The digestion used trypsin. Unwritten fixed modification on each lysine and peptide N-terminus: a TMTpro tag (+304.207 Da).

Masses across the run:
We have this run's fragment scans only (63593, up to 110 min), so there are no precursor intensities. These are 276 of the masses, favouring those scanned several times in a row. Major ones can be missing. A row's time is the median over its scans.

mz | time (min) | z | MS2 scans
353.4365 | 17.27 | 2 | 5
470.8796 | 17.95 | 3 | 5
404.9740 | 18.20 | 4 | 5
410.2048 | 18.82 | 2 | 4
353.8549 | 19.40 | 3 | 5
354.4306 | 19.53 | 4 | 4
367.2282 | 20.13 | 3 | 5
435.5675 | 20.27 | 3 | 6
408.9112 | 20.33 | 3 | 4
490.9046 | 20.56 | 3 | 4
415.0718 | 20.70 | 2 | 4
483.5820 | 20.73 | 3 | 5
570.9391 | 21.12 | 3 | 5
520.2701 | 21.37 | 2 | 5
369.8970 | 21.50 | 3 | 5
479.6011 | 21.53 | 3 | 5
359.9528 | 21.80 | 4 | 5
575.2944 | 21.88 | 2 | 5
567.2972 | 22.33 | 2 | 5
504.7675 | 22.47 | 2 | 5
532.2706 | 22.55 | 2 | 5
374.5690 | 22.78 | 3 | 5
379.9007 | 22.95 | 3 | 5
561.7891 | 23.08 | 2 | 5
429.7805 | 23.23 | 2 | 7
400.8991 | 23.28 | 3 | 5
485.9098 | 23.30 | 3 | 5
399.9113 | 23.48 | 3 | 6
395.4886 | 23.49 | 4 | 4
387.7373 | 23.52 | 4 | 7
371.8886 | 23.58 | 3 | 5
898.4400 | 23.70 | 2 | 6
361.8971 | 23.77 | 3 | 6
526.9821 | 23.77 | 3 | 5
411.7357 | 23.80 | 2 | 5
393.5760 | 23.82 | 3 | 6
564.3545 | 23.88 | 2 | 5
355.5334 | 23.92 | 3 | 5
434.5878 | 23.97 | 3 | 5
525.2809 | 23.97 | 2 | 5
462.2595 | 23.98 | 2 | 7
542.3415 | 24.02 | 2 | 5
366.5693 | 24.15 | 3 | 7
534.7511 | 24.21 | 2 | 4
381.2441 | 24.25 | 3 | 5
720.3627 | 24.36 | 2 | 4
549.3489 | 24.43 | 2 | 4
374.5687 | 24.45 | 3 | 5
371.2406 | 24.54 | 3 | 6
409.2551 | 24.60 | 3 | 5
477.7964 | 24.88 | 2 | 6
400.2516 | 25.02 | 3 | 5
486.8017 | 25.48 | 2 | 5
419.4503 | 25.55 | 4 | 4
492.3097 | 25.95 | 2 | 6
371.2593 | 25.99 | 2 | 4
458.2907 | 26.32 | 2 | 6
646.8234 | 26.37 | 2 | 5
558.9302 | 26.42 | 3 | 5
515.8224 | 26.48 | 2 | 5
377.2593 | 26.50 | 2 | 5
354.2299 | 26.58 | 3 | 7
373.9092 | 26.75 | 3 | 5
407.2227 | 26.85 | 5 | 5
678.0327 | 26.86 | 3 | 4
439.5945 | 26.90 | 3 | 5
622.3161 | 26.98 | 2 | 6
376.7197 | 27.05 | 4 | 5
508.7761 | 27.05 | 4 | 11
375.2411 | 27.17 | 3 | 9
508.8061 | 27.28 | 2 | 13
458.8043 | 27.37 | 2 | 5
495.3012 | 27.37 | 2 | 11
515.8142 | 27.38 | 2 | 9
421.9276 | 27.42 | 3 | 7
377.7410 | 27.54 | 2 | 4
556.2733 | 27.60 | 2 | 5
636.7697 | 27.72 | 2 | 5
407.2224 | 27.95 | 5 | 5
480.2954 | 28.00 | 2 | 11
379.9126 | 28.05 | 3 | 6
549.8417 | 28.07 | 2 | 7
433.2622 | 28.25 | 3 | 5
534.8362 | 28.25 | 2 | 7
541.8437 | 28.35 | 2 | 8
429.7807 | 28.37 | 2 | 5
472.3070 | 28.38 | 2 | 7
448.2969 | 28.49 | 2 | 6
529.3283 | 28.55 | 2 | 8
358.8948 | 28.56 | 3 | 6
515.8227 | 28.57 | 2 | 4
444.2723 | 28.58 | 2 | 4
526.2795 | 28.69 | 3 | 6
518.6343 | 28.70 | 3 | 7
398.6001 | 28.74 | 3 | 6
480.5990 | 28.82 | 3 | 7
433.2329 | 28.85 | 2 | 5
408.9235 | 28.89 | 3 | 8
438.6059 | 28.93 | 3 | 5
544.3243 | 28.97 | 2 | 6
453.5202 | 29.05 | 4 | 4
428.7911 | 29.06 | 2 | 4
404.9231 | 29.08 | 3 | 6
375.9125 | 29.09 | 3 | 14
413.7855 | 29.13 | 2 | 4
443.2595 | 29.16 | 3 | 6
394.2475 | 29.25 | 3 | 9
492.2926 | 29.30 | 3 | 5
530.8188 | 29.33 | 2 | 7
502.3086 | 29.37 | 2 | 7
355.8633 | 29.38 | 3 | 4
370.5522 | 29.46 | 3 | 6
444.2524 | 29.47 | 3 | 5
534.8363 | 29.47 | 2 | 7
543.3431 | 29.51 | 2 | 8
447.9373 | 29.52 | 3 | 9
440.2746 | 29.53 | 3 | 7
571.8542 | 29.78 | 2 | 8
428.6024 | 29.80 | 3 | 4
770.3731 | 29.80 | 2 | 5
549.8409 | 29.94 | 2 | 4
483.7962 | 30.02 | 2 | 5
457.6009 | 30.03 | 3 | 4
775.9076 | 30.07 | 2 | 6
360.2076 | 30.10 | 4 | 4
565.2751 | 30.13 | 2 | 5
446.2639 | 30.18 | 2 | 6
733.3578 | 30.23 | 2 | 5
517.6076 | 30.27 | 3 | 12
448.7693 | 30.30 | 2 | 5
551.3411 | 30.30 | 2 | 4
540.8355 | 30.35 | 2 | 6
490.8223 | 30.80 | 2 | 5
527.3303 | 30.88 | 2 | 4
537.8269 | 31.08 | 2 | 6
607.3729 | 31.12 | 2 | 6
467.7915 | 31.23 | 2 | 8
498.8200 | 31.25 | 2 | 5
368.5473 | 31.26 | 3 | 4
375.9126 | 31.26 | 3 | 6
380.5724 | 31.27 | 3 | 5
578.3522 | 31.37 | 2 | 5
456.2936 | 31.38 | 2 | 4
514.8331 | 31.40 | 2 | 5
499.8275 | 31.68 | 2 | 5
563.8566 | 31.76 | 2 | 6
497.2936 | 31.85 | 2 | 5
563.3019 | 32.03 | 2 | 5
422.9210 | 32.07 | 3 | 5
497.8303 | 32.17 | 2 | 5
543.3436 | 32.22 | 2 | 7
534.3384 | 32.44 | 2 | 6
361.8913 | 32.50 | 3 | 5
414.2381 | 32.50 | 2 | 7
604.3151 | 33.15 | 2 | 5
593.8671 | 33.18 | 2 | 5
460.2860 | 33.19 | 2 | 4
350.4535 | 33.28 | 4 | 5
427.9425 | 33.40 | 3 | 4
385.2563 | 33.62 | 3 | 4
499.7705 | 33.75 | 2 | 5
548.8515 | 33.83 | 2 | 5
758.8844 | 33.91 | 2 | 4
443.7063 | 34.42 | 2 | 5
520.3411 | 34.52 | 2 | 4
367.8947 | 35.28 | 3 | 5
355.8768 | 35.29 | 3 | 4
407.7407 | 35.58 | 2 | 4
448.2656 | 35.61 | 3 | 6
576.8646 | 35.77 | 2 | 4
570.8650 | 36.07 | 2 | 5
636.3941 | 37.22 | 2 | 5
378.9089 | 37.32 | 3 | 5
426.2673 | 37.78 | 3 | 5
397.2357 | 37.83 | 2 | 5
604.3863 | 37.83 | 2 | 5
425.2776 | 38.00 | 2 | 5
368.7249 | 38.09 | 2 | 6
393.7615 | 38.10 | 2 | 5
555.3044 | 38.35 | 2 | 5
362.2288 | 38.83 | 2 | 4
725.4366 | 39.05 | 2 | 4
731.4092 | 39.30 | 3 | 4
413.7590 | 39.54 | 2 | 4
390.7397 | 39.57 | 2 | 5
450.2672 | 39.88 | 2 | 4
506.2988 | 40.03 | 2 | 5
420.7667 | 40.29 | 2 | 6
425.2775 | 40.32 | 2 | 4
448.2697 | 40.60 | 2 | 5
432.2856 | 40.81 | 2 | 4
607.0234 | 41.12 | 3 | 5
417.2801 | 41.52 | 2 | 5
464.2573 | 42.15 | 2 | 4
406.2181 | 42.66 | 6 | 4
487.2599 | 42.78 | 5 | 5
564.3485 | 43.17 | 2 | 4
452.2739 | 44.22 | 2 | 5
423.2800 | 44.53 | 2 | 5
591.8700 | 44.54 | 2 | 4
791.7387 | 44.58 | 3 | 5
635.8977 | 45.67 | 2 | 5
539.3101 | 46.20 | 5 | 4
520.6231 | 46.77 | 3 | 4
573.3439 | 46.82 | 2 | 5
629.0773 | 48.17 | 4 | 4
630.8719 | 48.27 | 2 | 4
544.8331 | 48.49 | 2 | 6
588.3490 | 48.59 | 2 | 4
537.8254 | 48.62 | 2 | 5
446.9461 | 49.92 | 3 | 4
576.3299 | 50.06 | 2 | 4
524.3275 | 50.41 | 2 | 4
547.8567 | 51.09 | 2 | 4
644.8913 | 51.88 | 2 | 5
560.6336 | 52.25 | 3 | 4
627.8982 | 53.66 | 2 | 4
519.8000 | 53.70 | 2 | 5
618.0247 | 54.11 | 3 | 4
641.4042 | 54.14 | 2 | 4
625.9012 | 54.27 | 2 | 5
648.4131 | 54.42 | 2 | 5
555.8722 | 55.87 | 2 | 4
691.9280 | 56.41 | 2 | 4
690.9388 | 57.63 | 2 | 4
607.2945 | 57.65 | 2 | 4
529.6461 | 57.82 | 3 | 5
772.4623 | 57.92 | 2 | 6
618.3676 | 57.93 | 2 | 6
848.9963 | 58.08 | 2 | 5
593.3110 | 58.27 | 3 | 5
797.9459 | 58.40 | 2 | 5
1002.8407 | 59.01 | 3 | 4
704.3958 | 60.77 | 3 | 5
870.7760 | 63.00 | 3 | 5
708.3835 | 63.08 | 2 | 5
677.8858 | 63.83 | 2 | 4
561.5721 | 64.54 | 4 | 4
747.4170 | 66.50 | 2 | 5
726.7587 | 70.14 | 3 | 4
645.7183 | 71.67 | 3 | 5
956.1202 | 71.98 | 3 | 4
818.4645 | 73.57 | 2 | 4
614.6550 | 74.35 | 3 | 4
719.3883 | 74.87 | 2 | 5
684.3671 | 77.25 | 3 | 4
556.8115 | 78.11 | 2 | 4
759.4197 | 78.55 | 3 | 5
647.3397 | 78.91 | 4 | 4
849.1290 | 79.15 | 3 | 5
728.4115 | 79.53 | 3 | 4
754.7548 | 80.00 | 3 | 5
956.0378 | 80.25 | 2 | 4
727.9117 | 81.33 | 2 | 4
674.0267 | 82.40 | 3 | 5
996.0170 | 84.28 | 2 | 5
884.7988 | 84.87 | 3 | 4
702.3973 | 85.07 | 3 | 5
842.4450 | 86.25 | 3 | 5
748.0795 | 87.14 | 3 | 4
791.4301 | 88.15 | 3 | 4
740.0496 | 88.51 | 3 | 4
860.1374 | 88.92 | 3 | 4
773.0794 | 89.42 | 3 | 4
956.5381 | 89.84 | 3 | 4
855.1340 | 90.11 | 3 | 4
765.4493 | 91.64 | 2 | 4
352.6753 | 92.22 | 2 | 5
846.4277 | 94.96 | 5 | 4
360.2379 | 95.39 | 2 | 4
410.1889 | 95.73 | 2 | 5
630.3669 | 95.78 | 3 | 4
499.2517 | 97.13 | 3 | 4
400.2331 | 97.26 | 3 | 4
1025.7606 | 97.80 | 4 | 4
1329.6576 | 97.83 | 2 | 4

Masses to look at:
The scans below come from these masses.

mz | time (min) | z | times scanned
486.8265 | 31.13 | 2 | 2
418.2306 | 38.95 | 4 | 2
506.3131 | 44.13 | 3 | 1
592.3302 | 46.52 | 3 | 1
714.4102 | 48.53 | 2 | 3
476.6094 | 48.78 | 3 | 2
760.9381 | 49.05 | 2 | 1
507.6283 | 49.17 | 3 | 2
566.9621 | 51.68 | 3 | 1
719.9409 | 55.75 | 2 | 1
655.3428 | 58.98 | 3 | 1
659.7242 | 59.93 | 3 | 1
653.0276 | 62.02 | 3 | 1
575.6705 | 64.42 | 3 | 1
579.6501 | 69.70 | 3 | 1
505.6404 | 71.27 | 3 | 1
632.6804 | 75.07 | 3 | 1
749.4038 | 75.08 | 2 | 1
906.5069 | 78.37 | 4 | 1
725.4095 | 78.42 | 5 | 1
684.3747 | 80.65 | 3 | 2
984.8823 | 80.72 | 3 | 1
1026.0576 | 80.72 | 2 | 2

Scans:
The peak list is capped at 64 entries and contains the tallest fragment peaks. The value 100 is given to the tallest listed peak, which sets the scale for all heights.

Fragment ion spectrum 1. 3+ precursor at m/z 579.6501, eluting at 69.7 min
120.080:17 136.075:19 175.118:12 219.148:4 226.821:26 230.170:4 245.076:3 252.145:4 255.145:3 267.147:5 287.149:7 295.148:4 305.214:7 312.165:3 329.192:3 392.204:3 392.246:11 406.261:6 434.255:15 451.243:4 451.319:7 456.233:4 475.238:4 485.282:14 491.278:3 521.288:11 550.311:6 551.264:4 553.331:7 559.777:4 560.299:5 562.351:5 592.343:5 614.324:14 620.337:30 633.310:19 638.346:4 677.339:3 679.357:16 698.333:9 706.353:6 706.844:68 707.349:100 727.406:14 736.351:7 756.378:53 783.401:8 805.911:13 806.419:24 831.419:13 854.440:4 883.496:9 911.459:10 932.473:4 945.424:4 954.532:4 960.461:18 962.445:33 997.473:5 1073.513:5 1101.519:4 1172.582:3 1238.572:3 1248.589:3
Candidate: SPMYAGVIEGVGPR (0.99)
Annotated peaks:
136.075  imm Y
175.118  y1
255.145  y2-NH3
305.214  tag ion
312.165  y3-NH3
329.192  y3
392.246  b1
485.282  y5
592.343  a3
614.324  y6
620.337  b3
727.406  y7
783.401  b4
854.440  b5
883.496  y9
911.459  b6
954.532  y10
Further peaks fit a co-eluting peptide: ESGEVVFFRPEFNYHR, charge 4, m/z 580.05; its peaks: y3 475.238, b2 521.288, b4 707.349, y5 736.351, b5 806.419, y7 962.445

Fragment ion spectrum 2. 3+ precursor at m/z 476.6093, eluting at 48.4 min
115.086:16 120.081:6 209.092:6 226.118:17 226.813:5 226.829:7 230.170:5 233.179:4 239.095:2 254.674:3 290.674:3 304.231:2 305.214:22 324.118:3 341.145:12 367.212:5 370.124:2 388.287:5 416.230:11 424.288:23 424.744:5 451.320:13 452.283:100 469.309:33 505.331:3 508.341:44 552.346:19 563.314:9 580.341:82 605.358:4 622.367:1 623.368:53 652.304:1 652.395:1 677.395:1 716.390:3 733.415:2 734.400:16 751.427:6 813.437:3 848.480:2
Candidate: FQPQDGK (0.99)
Annotated peaks:
120.081  imm F
226.118  internal-QP
254.674  y2²⁺
305.214  tag ion
341.145  internal-PQD
367.212  y4-H2O²⁺
416.230  y5-NH3²⁺
424.288  a1
424.744  y5²⁺
451.320  y1
452.283  b1
508.341  y2
552.346  a2
563.314  b2-NH3
580.341  b2
605.358  y3-H2O
623.368  y3
677.395  b3
733.415  y4-H2O
734.400  y4-NH3
751.427  y4
848.480  y5

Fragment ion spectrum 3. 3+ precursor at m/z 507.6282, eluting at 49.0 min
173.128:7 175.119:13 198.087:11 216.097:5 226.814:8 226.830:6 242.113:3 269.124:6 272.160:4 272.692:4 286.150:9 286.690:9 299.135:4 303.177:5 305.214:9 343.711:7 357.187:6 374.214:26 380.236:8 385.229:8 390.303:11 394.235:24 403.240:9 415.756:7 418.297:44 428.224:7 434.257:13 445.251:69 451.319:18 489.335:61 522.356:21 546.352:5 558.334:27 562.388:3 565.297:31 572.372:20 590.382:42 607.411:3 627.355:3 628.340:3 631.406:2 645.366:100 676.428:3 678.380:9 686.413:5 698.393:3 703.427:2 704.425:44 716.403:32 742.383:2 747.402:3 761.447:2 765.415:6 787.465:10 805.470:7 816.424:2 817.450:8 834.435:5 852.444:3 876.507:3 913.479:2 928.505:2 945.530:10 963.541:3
Candidate: IATNTASIAAQR (0.99)
Annotated peaks:
175.119  y1
198.087  internal-TN-H2O
216.097  internal-TN
272.160  internal-ASI
286.150  y2-NH3
303.177  y2
305.214  tag ion
357.187  y3-NH3
374.214  y3
390.303  a1
418.297  b1
428.224  y4-NH3
445.251  y4
489.335  b2
558.334  y5
562.388  a3
572.372  b3-H2O
590.382  b3
627.355  y6-H2O
628.340  y6-NH3
645.366  y6
676.428  a4
686.413  b4-H2O
698.393  y7-H2O
704.425  b4
716.403  y7
787.465  b5-H2O
805.470  b5
817.450  y8
876.507  b6
913.479  y9-H2O
945.530  b7-H2O
963.541  b7

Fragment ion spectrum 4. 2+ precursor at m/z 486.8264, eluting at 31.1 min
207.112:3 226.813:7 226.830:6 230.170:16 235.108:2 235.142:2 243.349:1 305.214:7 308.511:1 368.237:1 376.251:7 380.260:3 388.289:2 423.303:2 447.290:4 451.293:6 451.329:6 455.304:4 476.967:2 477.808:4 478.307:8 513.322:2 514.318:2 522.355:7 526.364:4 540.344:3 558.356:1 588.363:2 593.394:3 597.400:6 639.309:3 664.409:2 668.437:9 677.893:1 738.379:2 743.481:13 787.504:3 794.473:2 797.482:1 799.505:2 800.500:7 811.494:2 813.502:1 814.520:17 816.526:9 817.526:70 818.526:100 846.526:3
Candidate: no peptide assigned

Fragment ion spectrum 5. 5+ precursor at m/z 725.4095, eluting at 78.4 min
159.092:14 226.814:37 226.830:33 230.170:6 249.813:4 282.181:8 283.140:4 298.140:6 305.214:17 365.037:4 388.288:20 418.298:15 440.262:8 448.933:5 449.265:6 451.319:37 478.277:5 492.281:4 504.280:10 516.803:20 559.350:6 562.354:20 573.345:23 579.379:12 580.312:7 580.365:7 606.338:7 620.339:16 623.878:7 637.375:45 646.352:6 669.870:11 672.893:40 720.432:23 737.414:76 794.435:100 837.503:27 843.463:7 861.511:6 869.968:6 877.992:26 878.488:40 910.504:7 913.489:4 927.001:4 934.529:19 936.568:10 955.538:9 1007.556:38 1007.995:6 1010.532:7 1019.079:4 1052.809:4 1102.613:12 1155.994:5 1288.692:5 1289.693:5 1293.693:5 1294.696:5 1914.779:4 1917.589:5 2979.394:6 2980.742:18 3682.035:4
Candidate: RLEEISIQAENPAIWEKPAEMQK (0.98)
Annotated peaks:
159.092  imm W
282.181  internal-PAI
283.140  internal-NPA
298.140  internal-PAE
305.214  tag ion
451.319  y1
504.280  y6²⁺
516.803  b6²⁺
562.354  y2-NH3
573.345  b7²⁺
579.379  y2
637.375  b8²⁺
672.893  b9²⁺
720.432  y7²⁺
737.414  b10²⁺
794.435  b11²⁺
861.511  internal-IWEK
869.968  b13-NH3²⁺
877.992  y9²⁺
878.488  b13²⁺
910.504  y5
934.529  y10²⁺
1007.556  y6

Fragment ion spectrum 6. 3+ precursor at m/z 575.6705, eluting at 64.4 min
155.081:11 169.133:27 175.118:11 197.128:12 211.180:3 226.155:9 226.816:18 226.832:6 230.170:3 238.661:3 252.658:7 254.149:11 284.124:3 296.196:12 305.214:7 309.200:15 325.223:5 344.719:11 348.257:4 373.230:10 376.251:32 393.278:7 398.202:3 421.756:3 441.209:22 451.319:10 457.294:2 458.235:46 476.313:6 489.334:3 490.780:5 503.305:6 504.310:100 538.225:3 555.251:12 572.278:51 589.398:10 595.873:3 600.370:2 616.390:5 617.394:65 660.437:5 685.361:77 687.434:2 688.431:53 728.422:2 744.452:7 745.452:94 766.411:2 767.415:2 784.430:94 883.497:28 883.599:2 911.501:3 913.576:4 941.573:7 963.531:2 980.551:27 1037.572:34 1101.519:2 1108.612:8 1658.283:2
Candidate: AQLAGPVVLNPGER (0.99)
Annotated peaks:
155.081  internal-GP
169.133  internal-PV-CO
175.118  y1
197.128  internal-PV
254.149  internal-GPV
284.124  internal-PGE
296.196  internal-PVV
305.214  tag ion
348.257  a1
376.251  b1
441.209  y4-NH3
458.235  y4
476.313  a2
490.780  y9²⁺
504.310  b2
555.251  y5-NH3
572.278  y5
589.398  a3
600.370  b3-NH3
617.394  b3
660.437  a4
685.361  y6
688.431  b4
728.422  b5-NH3
745.452  b5
784.430  y7
883.497  y8
913.576  a7
941.573  b7
963.531  y9-NH3
980.551  y9
1037.572  y10
1108.612  y11

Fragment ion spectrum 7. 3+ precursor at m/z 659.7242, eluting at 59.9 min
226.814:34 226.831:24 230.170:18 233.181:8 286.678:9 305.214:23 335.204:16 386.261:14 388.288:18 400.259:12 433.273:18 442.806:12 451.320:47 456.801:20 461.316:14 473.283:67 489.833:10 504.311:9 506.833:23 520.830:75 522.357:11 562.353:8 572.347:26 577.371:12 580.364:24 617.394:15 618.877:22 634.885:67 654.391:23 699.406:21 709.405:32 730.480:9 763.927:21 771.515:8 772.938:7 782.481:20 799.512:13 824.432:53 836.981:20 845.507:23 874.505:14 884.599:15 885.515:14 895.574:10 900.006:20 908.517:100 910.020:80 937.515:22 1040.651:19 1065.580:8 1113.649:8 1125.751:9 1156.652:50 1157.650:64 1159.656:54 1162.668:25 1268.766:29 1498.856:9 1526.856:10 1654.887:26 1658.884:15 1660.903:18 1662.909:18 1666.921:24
Candidate: RQPLLQIDEEK (0.99)
Annotated peaks:
286.678  b2-NH3²⁺
305.214  tag ion
335.204  b3-NH3²⁺
400.259  b4²⁺
451.320  y1
456.801  b5²⁺
461.316  b1
520.830  b6²⁺
562.353  y2-H2O
572.347  b2-NH3
577.371  b7²⁺
580.364  y2
634.885  b8²⁺
699.406  b9²⁺
709.405  y3
763.927  b10²⁺
771.515  a4
782.481  b4-NH3
799.512  b4
824.432  y4
895.574  b5-NH3
937.515  y5
1040.651  b6
1065.580  y6
1268.766  b8
1498.856  y10-H2O
1526.856  b10
Further peaks fit a co-eluting peptide: QALIDANLR, charge 2, m/z 659.39; its peaks: y4 473.283, b2 504.311, b3 617.394, b4 730.480, b5 845.507, y8 885.515

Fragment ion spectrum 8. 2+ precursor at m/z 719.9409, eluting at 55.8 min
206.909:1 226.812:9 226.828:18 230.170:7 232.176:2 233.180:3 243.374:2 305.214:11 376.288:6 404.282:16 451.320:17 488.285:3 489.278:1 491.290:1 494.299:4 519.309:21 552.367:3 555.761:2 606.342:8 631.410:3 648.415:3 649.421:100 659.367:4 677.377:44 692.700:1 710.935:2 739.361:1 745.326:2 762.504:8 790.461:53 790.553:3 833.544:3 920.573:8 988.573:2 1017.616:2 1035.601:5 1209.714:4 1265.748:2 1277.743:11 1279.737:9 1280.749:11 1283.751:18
Candidate: VDSAIPTK (0.99)
Annotated peaks:
305.214  tag ion
376.288  a1
404.282  b1
451.320  y1
519.309  b2
552.367  y2
606.342  b3
631.410  y3-H2O
649.421  y3
659.367  b4-H2O
677.377  b4
710.935  precursor-H2O²⁺
762.504  y4
790.461  b5
833.544  y5
920.573  y6
1035.601  y7

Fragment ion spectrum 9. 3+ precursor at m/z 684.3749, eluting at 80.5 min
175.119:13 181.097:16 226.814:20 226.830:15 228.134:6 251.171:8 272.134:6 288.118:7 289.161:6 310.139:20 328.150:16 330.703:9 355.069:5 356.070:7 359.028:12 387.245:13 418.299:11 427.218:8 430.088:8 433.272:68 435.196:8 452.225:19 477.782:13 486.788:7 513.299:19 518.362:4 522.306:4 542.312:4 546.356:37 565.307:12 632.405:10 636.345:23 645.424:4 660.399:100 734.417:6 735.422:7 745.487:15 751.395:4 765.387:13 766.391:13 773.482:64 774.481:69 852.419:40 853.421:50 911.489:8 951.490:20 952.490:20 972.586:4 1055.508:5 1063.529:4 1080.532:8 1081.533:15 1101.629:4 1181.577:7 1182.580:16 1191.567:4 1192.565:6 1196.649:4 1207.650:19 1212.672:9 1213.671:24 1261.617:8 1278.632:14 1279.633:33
Candidate: QINLPTEVSEAIYNR (0.99)
Annotated peaks:
175.119  y1
228.134  internal-IN
272.134  y2-NH3
288.118  internal-SEA
289.161  y2
310.139  internal-PTE-H2O
328.150  internal-PTE
427.218  internal-PTEV
433.272  b1
435.196  y3-NH3
452.225  y3
518.362  a2
546.356  b2
565.307  y4
632.405  a3
636.345  y5
660.399  b3
745.487  a4
765.387  y6
773.482  b4
852.419  y7
951.490  y8
952.490  y8+i
1080.532  y9
1181.577  y10
1278.632  y11

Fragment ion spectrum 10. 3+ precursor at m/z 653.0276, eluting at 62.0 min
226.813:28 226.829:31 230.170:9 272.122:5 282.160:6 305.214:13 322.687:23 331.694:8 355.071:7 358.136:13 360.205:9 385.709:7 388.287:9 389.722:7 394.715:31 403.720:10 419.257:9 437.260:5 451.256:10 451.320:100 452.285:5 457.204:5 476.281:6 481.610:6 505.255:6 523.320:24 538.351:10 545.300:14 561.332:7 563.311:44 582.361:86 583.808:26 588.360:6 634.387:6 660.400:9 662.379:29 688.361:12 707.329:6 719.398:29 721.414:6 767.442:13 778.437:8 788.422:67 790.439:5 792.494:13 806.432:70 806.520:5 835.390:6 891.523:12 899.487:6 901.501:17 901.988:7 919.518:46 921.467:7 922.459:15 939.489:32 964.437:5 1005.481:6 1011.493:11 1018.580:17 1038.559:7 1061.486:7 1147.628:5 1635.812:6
Candidate: NGSVGSLVGDNAMK (0.99)
Annotated peaks:
272.122  internal-VGD
305.214  tag ion
358.136  internal-GDNA
419.257  b1
451.320  y1
476.281  b2
545.300  b3-H2O
563.311  b3
582.361  y2
634.387  a4
662.379  b4
719.398  b5
767.442  y4
778.437  a6
788.422  b6-H2O
806.432  b6
891.523  a7
901.501  b7-H2O
919.518  b7
922.459  y6-NH3
939.489  y6
1018.580  b8
1038.559  y7

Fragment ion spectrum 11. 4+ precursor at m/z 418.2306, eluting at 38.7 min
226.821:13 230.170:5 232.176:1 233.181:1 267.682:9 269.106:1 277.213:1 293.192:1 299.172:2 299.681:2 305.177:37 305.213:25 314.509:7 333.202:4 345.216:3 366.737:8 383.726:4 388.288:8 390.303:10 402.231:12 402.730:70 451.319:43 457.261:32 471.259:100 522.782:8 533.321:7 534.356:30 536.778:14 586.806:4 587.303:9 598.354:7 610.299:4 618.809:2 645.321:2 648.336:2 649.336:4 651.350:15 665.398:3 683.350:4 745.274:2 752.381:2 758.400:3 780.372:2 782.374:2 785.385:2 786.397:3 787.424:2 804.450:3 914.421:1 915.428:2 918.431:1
Candidate: IDRDHMM(ox)K (0.99)
Annotated peaks:
267.682  y2-CH4SO²⁺
269.106  internal-HM
299.681  y2²⁺
305.213  tag ion
314.509  b5³⁺
345.216  b3²⁺
390.303  a1
402.231  precursor-CH4SO⁴⁺
402.730  b4²⁺
451.319  y1
471.259  b5²⁺
533.321  b2
534.356  y2-CH4SO
536.778  b6²⁺
598.354  y2
610.299  b7²⁺
665.398  y3-CH4SO
787.424  b4-NH3
804.450  b4

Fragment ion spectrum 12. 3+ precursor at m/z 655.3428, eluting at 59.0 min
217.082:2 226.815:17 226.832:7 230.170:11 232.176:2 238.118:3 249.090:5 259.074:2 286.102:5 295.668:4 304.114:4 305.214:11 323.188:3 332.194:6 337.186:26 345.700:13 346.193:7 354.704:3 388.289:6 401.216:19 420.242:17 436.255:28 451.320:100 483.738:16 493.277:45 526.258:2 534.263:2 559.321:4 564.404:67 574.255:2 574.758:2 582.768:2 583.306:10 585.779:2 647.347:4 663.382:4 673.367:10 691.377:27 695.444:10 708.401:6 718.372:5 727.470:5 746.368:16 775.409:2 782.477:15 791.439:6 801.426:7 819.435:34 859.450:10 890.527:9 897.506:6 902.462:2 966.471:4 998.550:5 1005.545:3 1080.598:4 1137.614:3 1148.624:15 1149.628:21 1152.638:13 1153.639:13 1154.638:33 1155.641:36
Candidate: MGPTQM(ox)TDSMIK (0.99)
Annotated peaks:
217.082  internal-TD
249.090  internal-M(ox)T
286.102  internal-TDS-H2O
304.114  internal-TDS
305.214  tag ion
436.255  b1
451.320  y1
493.277  b2
564.404  y2
663.382  a4
673.367  b4-H2O
691.377  b4
695.444  y3
782.477  y4
791.439  a5
801.426  b5-H2O
819.435  b5
897.506  y5
966.471  b6
998.550  y6

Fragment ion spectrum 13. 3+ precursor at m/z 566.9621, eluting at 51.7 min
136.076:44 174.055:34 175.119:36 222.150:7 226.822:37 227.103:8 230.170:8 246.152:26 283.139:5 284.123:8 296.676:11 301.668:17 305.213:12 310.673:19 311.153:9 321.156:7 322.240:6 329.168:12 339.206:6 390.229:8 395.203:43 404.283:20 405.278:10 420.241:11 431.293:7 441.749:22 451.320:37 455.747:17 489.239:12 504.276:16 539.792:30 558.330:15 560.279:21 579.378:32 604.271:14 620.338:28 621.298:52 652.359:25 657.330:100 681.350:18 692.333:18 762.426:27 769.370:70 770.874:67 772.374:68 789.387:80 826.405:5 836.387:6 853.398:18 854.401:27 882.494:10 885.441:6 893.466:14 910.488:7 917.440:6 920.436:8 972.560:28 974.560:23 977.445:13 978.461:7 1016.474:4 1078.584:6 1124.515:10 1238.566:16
Candidate: RNFGMPAPEGYR (0.99)
Annotated peaks:
136.076  imm Y
175.119  y1
227.103  internal-PE
284.123  internal-PEG
305.213  tag ion
311.153  y5²⁺
321.156  y2-NH3
390.229  b4²⁺
395.203  y3
455.747  b5²⁺
504.276  b6²⁺
539.792  b7²⁺
558.330  b2-NH3
604.271  y5-NH3
621.298  y5
681.350  b10²⁺
692.333  y6
762.426  b4-NH3
789.387  y7
882.494  a5
893.466  b5-NH3
910.488  b5
920.436  y8
977.445  y9
1078.584  b7
1124.515  y10
1238.566  y11

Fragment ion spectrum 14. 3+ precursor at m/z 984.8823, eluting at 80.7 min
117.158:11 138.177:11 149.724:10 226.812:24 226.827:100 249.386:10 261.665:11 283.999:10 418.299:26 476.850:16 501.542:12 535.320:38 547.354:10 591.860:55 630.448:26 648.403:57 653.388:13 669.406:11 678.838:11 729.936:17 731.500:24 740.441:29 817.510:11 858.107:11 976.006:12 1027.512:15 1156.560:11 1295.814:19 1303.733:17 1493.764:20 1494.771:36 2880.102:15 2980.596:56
Candidate: RDPSLPVIIYPAAVQGDDAPGQIVR via the M+1 peak (0.90)
Annotated peaks:
535.320  b7²⁺
591.860  b8²⁺
648.403  b9²⁺
669.406  y6
729.936  b10²⁺
740.441  y7
1027.512  y10
1295.814  b9
1493.764  y15
1494.771  y15+i

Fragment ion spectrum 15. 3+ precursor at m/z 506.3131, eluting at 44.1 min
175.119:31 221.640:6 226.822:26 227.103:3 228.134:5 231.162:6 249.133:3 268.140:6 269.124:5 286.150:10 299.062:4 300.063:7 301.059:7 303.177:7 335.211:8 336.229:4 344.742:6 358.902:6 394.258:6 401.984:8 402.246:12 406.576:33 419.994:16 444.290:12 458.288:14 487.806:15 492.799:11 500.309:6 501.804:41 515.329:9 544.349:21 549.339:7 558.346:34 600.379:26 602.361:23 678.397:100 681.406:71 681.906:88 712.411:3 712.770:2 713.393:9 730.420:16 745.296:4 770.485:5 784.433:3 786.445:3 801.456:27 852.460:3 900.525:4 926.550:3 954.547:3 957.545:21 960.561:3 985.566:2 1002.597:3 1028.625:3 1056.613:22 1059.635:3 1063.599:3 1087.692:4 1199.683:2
Candidate: RVGVAQSIVQR (0.99)
Annotated peaks:
175.119  y1
228.134  internal-VQ
231.162  b1²⁺
286.150  y2-NH3
303.177  y2
394.258  b5²⁺
402.246  y3
458.288  b6²⁺
492.799  b7-H2O²⁺
500.309  precursor-H2O³⁺
501.804  b7²⁺
515.329  y4
549.339  b8-H2O²⁺
558.346  b8²⁺
600.379  b3-NH3
602.361  y5
712.411  y6-H2O
713.393  y6-NH3
730.420  y6
770.485  b5-NH3
784.433  y7-NH3
801.456  y7
900.525  y8
957.545  y9
985.566  b7-NH3
1002.597  b7
1056.613  y10

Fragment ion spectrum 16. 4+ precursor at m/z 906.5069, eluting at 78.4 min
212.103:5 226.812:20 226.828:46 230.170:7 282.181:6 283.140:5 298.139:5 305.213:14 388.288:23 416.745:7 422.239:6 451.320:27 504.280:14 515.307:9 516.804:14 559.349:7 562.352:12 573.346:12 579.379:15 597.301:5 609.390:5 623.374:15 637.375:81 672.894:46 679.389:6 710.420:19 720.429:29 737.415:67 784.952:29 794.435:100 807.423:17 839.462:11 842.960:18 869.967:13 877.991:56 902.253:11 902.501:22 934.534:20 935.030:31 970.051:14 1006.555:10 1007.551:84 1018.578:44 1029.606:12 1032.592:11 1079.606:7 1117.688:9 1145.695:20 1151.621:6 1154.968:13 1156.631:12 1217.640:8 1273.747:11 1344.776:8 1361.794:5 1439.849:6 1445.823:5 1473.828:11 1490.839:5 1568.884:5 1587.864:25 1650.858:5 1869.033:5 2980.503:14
Same neutral mass as scan 5, in a different charge state and at about the same time. Shared peaks include scan 5's b11²⁺, y1, y2, y6, y6²⁺, y7²⁺, y9²⁺ and y10²⁺.
Candidate: RLEEISIQAENPAIWEKPAEMQK (0.99)
Annotated peaks:
212.103  internal-NP
282.181  internal-PAI
283.140  internal-NPA
298.139  internal-PAE
305.213  tag ion
416.745  b4²⁺
451.320  y1
504.280  y6²⁺
516.804  b6²⁺
562.352  y2-NH3
573.346  b7²⁺
579.379  y2
597.301  internal-PAIWE
637.375  b8²⁺
672.894  b9²⁺
679.389  y12³⁺
710.420  y3
720.429  y7²⁺
737.415  b10²⁺
784.952  y8²⁺
794.435  b11²⁺
839.462  y4
842.960  b12²⁺
869.967  b13-NH3²⁺
877.991  y9²⁺
902.253  precursor-NH3⁴⁺
902.501  precursor-NH3⁴⁺+i
934.534  y10²⁺
935.030  b14²⁺
970.051  y11²⁺
1007.551  y6
1018.578  y12²⁺
1029.606  internal-PAIWEK
1032.592  b6
1117.688  a7
1145.695  b7
1273.747  b8
1344.776  b9
1439.849  y7
1445.823  a10
1473.828  b10
1568.884  y8
1587.864  b11
1869.033  b14

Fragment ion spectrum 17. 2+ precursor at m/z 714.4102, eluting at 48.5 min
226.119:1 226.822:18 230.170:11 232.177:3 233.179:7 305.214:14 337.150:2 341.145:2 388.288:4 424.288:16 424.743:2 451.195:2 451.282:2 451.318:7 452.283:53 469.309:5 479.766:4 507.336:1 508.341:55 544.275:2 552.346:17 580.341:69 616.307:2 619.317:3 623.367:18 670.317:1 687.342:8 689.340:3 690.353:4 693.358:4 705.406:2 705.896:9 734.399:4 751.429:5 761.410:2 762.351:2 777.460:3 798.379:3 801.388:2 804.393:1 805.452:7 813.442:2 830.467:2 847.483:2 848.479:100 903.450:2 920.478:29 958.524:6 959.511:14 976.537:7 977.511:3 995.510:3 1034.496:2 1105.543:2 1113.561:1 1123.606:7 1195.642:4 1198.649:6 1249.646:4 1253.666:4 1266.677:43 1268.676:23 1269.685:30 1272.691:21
Same neutral mass as scan 2, in a different charge state and at about the same time. Recurring here: that scan's b1, b2, y1, y2, y3, y4, y5 and y5²⁺.
Candidate: FQPQDGK (0.99)
Annotated peaks:
226.119  internal-QP
305.214  tag ion
341.145  internal-PQD
424.288  a1
424.743  y5²⁺
451.318  y1
452.283  b1
479.766  y6-H2O²⁺
508.341  y2
552.346  a2
580.341  b2
623.367  y3
705.406  precursor-H2O²⁺
705.896  precursor-NH3²⁺
734.399  y4-NH3
751.429  y4
777.460  a4
805.452  b4
830.467  y5-H2O
848.479  y5
903.450  b5-NH3
920.478  b5
958.524  y6-H2O
959.511  y6-NH3
976.537  y6

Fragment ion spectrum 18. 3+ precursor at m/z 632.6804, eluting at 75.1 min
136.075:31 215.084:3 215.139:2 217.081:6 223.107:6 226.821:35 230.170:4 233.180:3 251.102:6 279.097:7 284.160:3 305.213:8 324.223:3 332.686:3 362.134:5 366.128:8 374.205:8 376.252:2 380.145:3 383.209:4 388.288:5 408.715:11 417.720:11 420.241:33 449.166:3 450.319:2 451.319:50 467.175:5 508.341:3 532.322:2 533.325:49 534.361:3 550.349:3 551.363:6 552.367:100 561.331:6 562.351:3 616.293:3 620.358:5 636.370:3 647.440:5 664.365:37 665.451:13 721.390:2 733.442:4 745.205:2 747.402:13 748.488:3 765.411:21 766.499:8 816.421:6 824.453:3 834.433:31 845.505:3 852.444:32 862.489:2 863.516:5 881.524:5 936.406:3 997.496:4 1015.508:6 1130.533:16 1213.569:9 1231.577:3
Candidate: N(deam)LMTSYDTLTK (0.99)
Annotated peaks:
136.075  imm Y
215.139  internal-TL
217.081  internal-DT
223.107  internal-SY-CO
251.102  internal-SY
279.097  internal-YD
305.213  tag ion
324.223  y3-H2O²⁺
362.134  internal-YDT-H2O
366.128  internal-SYD
380.145  internal-YDT
420.241  b1
451.319  y1
467.175  internal-TSYD
533.325  b2
534.361  y2-H2O
552.367  y2
636.370  a3
647.440  y3-H2O
664.365  b3
665.451  y3
747.402  b4-H2O
748.488  y4-H2O
765.411  b4
766.499  y4
824.453  a5
834.433  b5-H2O
852.444  b5
863.516  y5-H2O
881.524  y5
997.496  b6-H2O
1015.508  b6
1130.533  b7
1213.569  b8-H2O
1231.577  b8

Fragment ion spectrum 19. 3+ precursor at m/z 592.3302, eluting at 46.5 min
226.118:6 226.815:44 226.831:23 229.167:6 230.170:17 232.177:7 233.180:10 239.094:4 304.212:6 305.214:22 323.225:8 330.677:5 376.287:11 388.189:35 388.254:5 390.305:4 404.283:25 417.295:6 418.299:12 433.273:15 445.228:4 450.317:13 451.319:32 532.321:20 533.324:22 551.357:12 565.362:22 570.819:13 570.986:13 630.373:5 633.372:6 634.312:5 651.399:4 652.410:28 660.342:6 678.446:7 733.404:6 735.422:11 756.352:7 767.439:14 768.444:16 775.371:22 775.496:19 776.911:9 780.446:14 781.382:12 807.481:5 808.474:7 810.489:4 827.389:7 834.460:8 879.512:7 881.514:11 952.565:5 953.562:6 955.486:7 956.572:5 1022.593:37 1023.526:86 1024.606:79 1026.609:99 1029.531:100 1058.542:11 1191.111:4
Candidate: MSHDPQPLGGK (0.90)
Annotated peaks:
305.214  tag ion
330.677  b3²⁺
388.189  b4²⁺
388.254  y5²⁺
451.319  y1
565.362  y3
660.342  b3
678.446  y4
775.371  b4
775.496  y5

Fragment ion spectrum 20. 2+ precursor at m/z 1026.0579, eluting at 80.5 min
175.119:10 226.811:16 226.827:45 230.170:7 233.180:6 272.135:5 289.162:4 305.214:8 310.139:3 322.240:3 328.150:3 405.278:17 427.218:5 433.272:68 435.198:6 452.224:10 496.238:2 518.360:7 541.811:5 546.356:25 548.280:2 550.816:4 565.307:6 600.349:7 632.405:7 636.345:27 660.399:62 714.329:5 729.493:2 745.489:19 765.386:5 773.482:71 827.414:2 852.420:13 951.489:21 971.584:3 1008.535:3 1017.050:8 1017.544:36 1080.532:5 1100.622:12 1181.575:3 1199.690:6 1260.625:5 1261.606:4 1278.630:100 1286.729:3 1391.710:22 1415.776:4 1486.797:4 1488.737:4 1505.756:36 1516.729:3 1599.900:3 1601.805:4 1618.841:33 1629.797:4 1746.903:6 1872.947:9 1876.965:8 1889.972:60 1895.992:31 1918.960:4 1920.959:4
Same neutral mass as scan 9, at another charge and at about the same time. Shared peaks include scan 9's y4, y5, y6, y7, y8, y9, y10 and y11.
Candidate: QINLPTEVSEAIYNR (0.99)
Annotated peaks:
175.119  y1
272.135  y2-NH3
289.162  y2
305.214  tag ion
310.139  internal-PTE-H2O
328.150  internal-PTE
405.278  a1
427.218  internal-PTEV
433.272  b1
435.198  y3-NH3
452.224  y3
518.360  a2
546.356  b2
548.280  y4-NH3
565.307  y4
632.405  a3
636.345  y5
660.399  b3
745.489  a4
765.386  y6
773.482  b4
852.420  y7
951.489  y8
971.584  b6
1017.050  precursor-H2O²⁺
1017.544  precursor-NH3²⁺
1080.532  y9
1100.622  b7
1181.575  y10
1199.690  b8
1260.625  y11-H2O
1261.606  y11-NH3
1278.630  y11
1286.729  b9
1391.710  y12
1415.776  b10
1486.797  b11
1488.737  y13-NH3
1505.756  y13
1599.900  b12
1601.805  y14-NH3
1618.841  y14

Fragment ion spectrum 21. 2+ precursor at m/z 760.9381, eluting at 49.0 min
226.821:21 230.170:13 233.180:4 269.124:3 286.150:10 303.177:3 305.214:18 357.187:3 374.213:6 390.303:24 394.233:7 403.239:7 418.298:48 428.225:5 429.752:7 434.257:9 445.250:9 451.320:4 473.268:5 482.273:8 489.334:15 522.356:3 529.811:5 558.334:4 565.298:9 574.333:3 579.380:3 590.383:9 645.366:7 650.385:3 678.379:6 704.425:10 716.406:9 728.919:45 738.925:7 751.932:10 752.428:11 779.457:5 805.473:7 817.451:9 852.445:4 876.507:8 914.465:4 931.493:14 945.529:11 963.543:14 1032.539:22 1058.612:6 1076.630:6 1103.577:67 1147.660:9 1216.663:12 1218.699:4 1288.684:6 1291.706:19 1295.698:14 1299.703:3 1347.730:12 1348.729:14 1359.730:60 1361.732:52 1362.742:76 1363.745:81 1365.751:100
Same neutral mass as scan 3, at another charge and at about the same time. Shared peaks include that scan's b7, y2, y3, y4, y5, y6, y7 and y8.
Candidate: IATNTASIAAQR (0.99)
Annotated peaks:
286.150  y2-NH3
303.177  y2
305.214  tag ion
357.187  y3-NH3
374.213  y3
390.303  a1
418.298  b1
428.225  y4-NH3
445.250  y4
489.334  b2
558.334  y5
590.383  b3
645.366  y6
704.425  b4
716.406  y7
751.932  precursor-H2O²⁺
752.428  precursor-NH3²⁺
805.473  b5
817.451  y8
876.507  b6
914.465  y9-NH3
931.493  y9
945.529  b7-H2O
963.543  b7
1032.539  y10
1058.612  b8-H2O
1076.630  b8
1103.577  y11
1147.660  b9
1218.699  b10

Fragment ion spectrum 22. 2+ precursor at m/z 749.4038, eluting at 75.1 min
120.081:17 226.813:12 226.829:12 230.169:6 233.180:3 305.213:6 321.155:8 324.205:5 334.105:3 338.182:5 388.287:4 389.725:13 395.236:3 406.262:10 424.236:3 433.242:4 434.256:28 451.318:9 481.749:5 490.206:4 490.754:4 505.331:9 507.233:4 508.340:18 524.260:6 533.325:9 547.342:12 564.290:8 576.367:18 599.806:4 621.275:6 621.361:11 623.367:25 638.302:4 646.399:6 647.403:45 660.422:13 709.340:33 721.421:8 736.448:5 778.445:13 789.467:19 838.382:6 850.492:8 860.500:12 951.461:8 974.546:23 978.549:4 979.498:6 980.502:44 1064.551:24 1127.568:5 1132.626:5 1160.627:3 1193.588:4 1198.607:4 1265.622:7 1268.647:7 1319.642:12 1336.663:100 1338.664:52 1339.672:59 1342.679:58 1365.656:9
Candidate: ELLEANWYR (0.99)
Annotated peaks:
305.213  tag ion
321.155  y2-NH3
338.182  y2
406.262  a1
434.256  b1
507.233  y3-NH3
524.260  y3
547.342  b2
621.275  y4-NH3
638.302  y4
660.422  b3
709.340  y5
789.467  b4
838.382  y6
860.500  b5
951.461  y7
974.546  b6
1064.551  y8
1132.626  a7
1160.627  b7
Further peaks fit a co-eluting peptide: TVAAMSDFAAGANIDGK, charge 3, m/z 749.73; its peaks: y1 451.318, b2 505.331, y2 508.340, b3 576.367, y3 623.367, b4 647.403, y4 736.448, b5 778.445, y5 850.492, y7 978.549, b7 980.502, b8 1127.568, b9 1198.607

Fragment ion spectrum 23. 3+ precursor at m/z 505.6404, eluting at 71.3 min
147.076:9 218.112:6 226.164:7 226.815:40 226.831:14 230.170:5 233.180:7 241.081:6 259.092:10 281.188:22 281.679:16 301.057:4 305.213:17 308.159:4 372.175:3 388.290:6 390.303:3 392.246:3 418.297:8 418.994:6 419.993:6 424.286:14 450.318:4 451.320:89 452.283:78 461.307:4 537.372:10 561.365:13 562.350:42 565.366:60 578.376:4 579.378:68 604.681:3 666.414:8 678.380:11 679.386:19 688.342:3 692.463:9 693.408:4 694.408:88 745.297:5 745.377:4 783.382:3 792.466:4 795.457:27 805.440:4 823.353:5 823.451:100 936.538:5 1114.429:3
Candidate: FIEEIQK (0.95)
Annotated peaks:
226.164  y1²⁺
241.081  internal-EE-H2O
259.092  internal-EE
281.679  y2-NH3²⁺
305.213  tag ion
372.175  internal-IEE
424.286  a1
451.320  y1
452.283  b1
537.372  a2
561.365  y2-H2O
562.350  y2-NH3
565.366  b2
579.378  y2
666.414  a3
692.463  y3
694.408  b3
795.457  a4
805.440  b4-H2O
823.451  b4
936.538  b5

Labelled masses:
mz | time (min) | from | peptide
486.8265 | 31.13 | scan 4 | unlabelled
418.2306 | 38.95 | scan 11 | IDRDHMM(ox)K
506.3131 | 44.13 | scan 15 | RVGVAQSIVQR
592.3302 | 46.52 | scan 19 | MSHDPQPLGGK
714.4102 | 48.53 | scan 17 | FQPQDGK
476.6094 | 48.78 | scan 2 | FQPQDGK
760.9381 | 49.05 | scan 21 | IATNTASIAAQR
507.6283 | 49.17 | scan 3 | IATNTASIAAQR
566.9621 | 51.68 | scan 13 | RNFGMPAPEGYR
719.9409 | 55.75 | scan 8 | VDSAIPTK
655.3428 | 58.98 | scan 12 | MGPTQM(ox)TDSMIK
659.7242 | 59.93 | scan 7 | RQPLLQIDEEK
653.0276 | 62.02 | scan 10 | NGSVGSLVGDNAMK
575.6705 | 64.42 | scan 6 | AQLAGPVVLNPGER
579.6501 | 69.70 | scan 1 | SPMYAGVIEGVGPR
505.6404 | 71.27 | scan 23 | FIEEIQK
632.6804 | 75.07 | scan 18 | N(deam)LMTSYDTLTK
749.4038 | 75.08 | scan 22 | ELLEANWYR
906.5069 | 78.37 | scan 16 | RLEEISIQAENPAIWEKPAEMQK
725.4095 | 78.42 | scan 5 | RLEEISIQAENPAIWEKPAEMQK
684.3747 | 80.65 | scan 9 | QINLPTEVSEAIYNR
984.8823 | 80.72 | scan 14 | RDPSLPVIIYPAAVQGDDAPGQIVR via the M+1 peak
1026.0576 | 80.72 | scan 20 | QINLPTEVSEAIYNR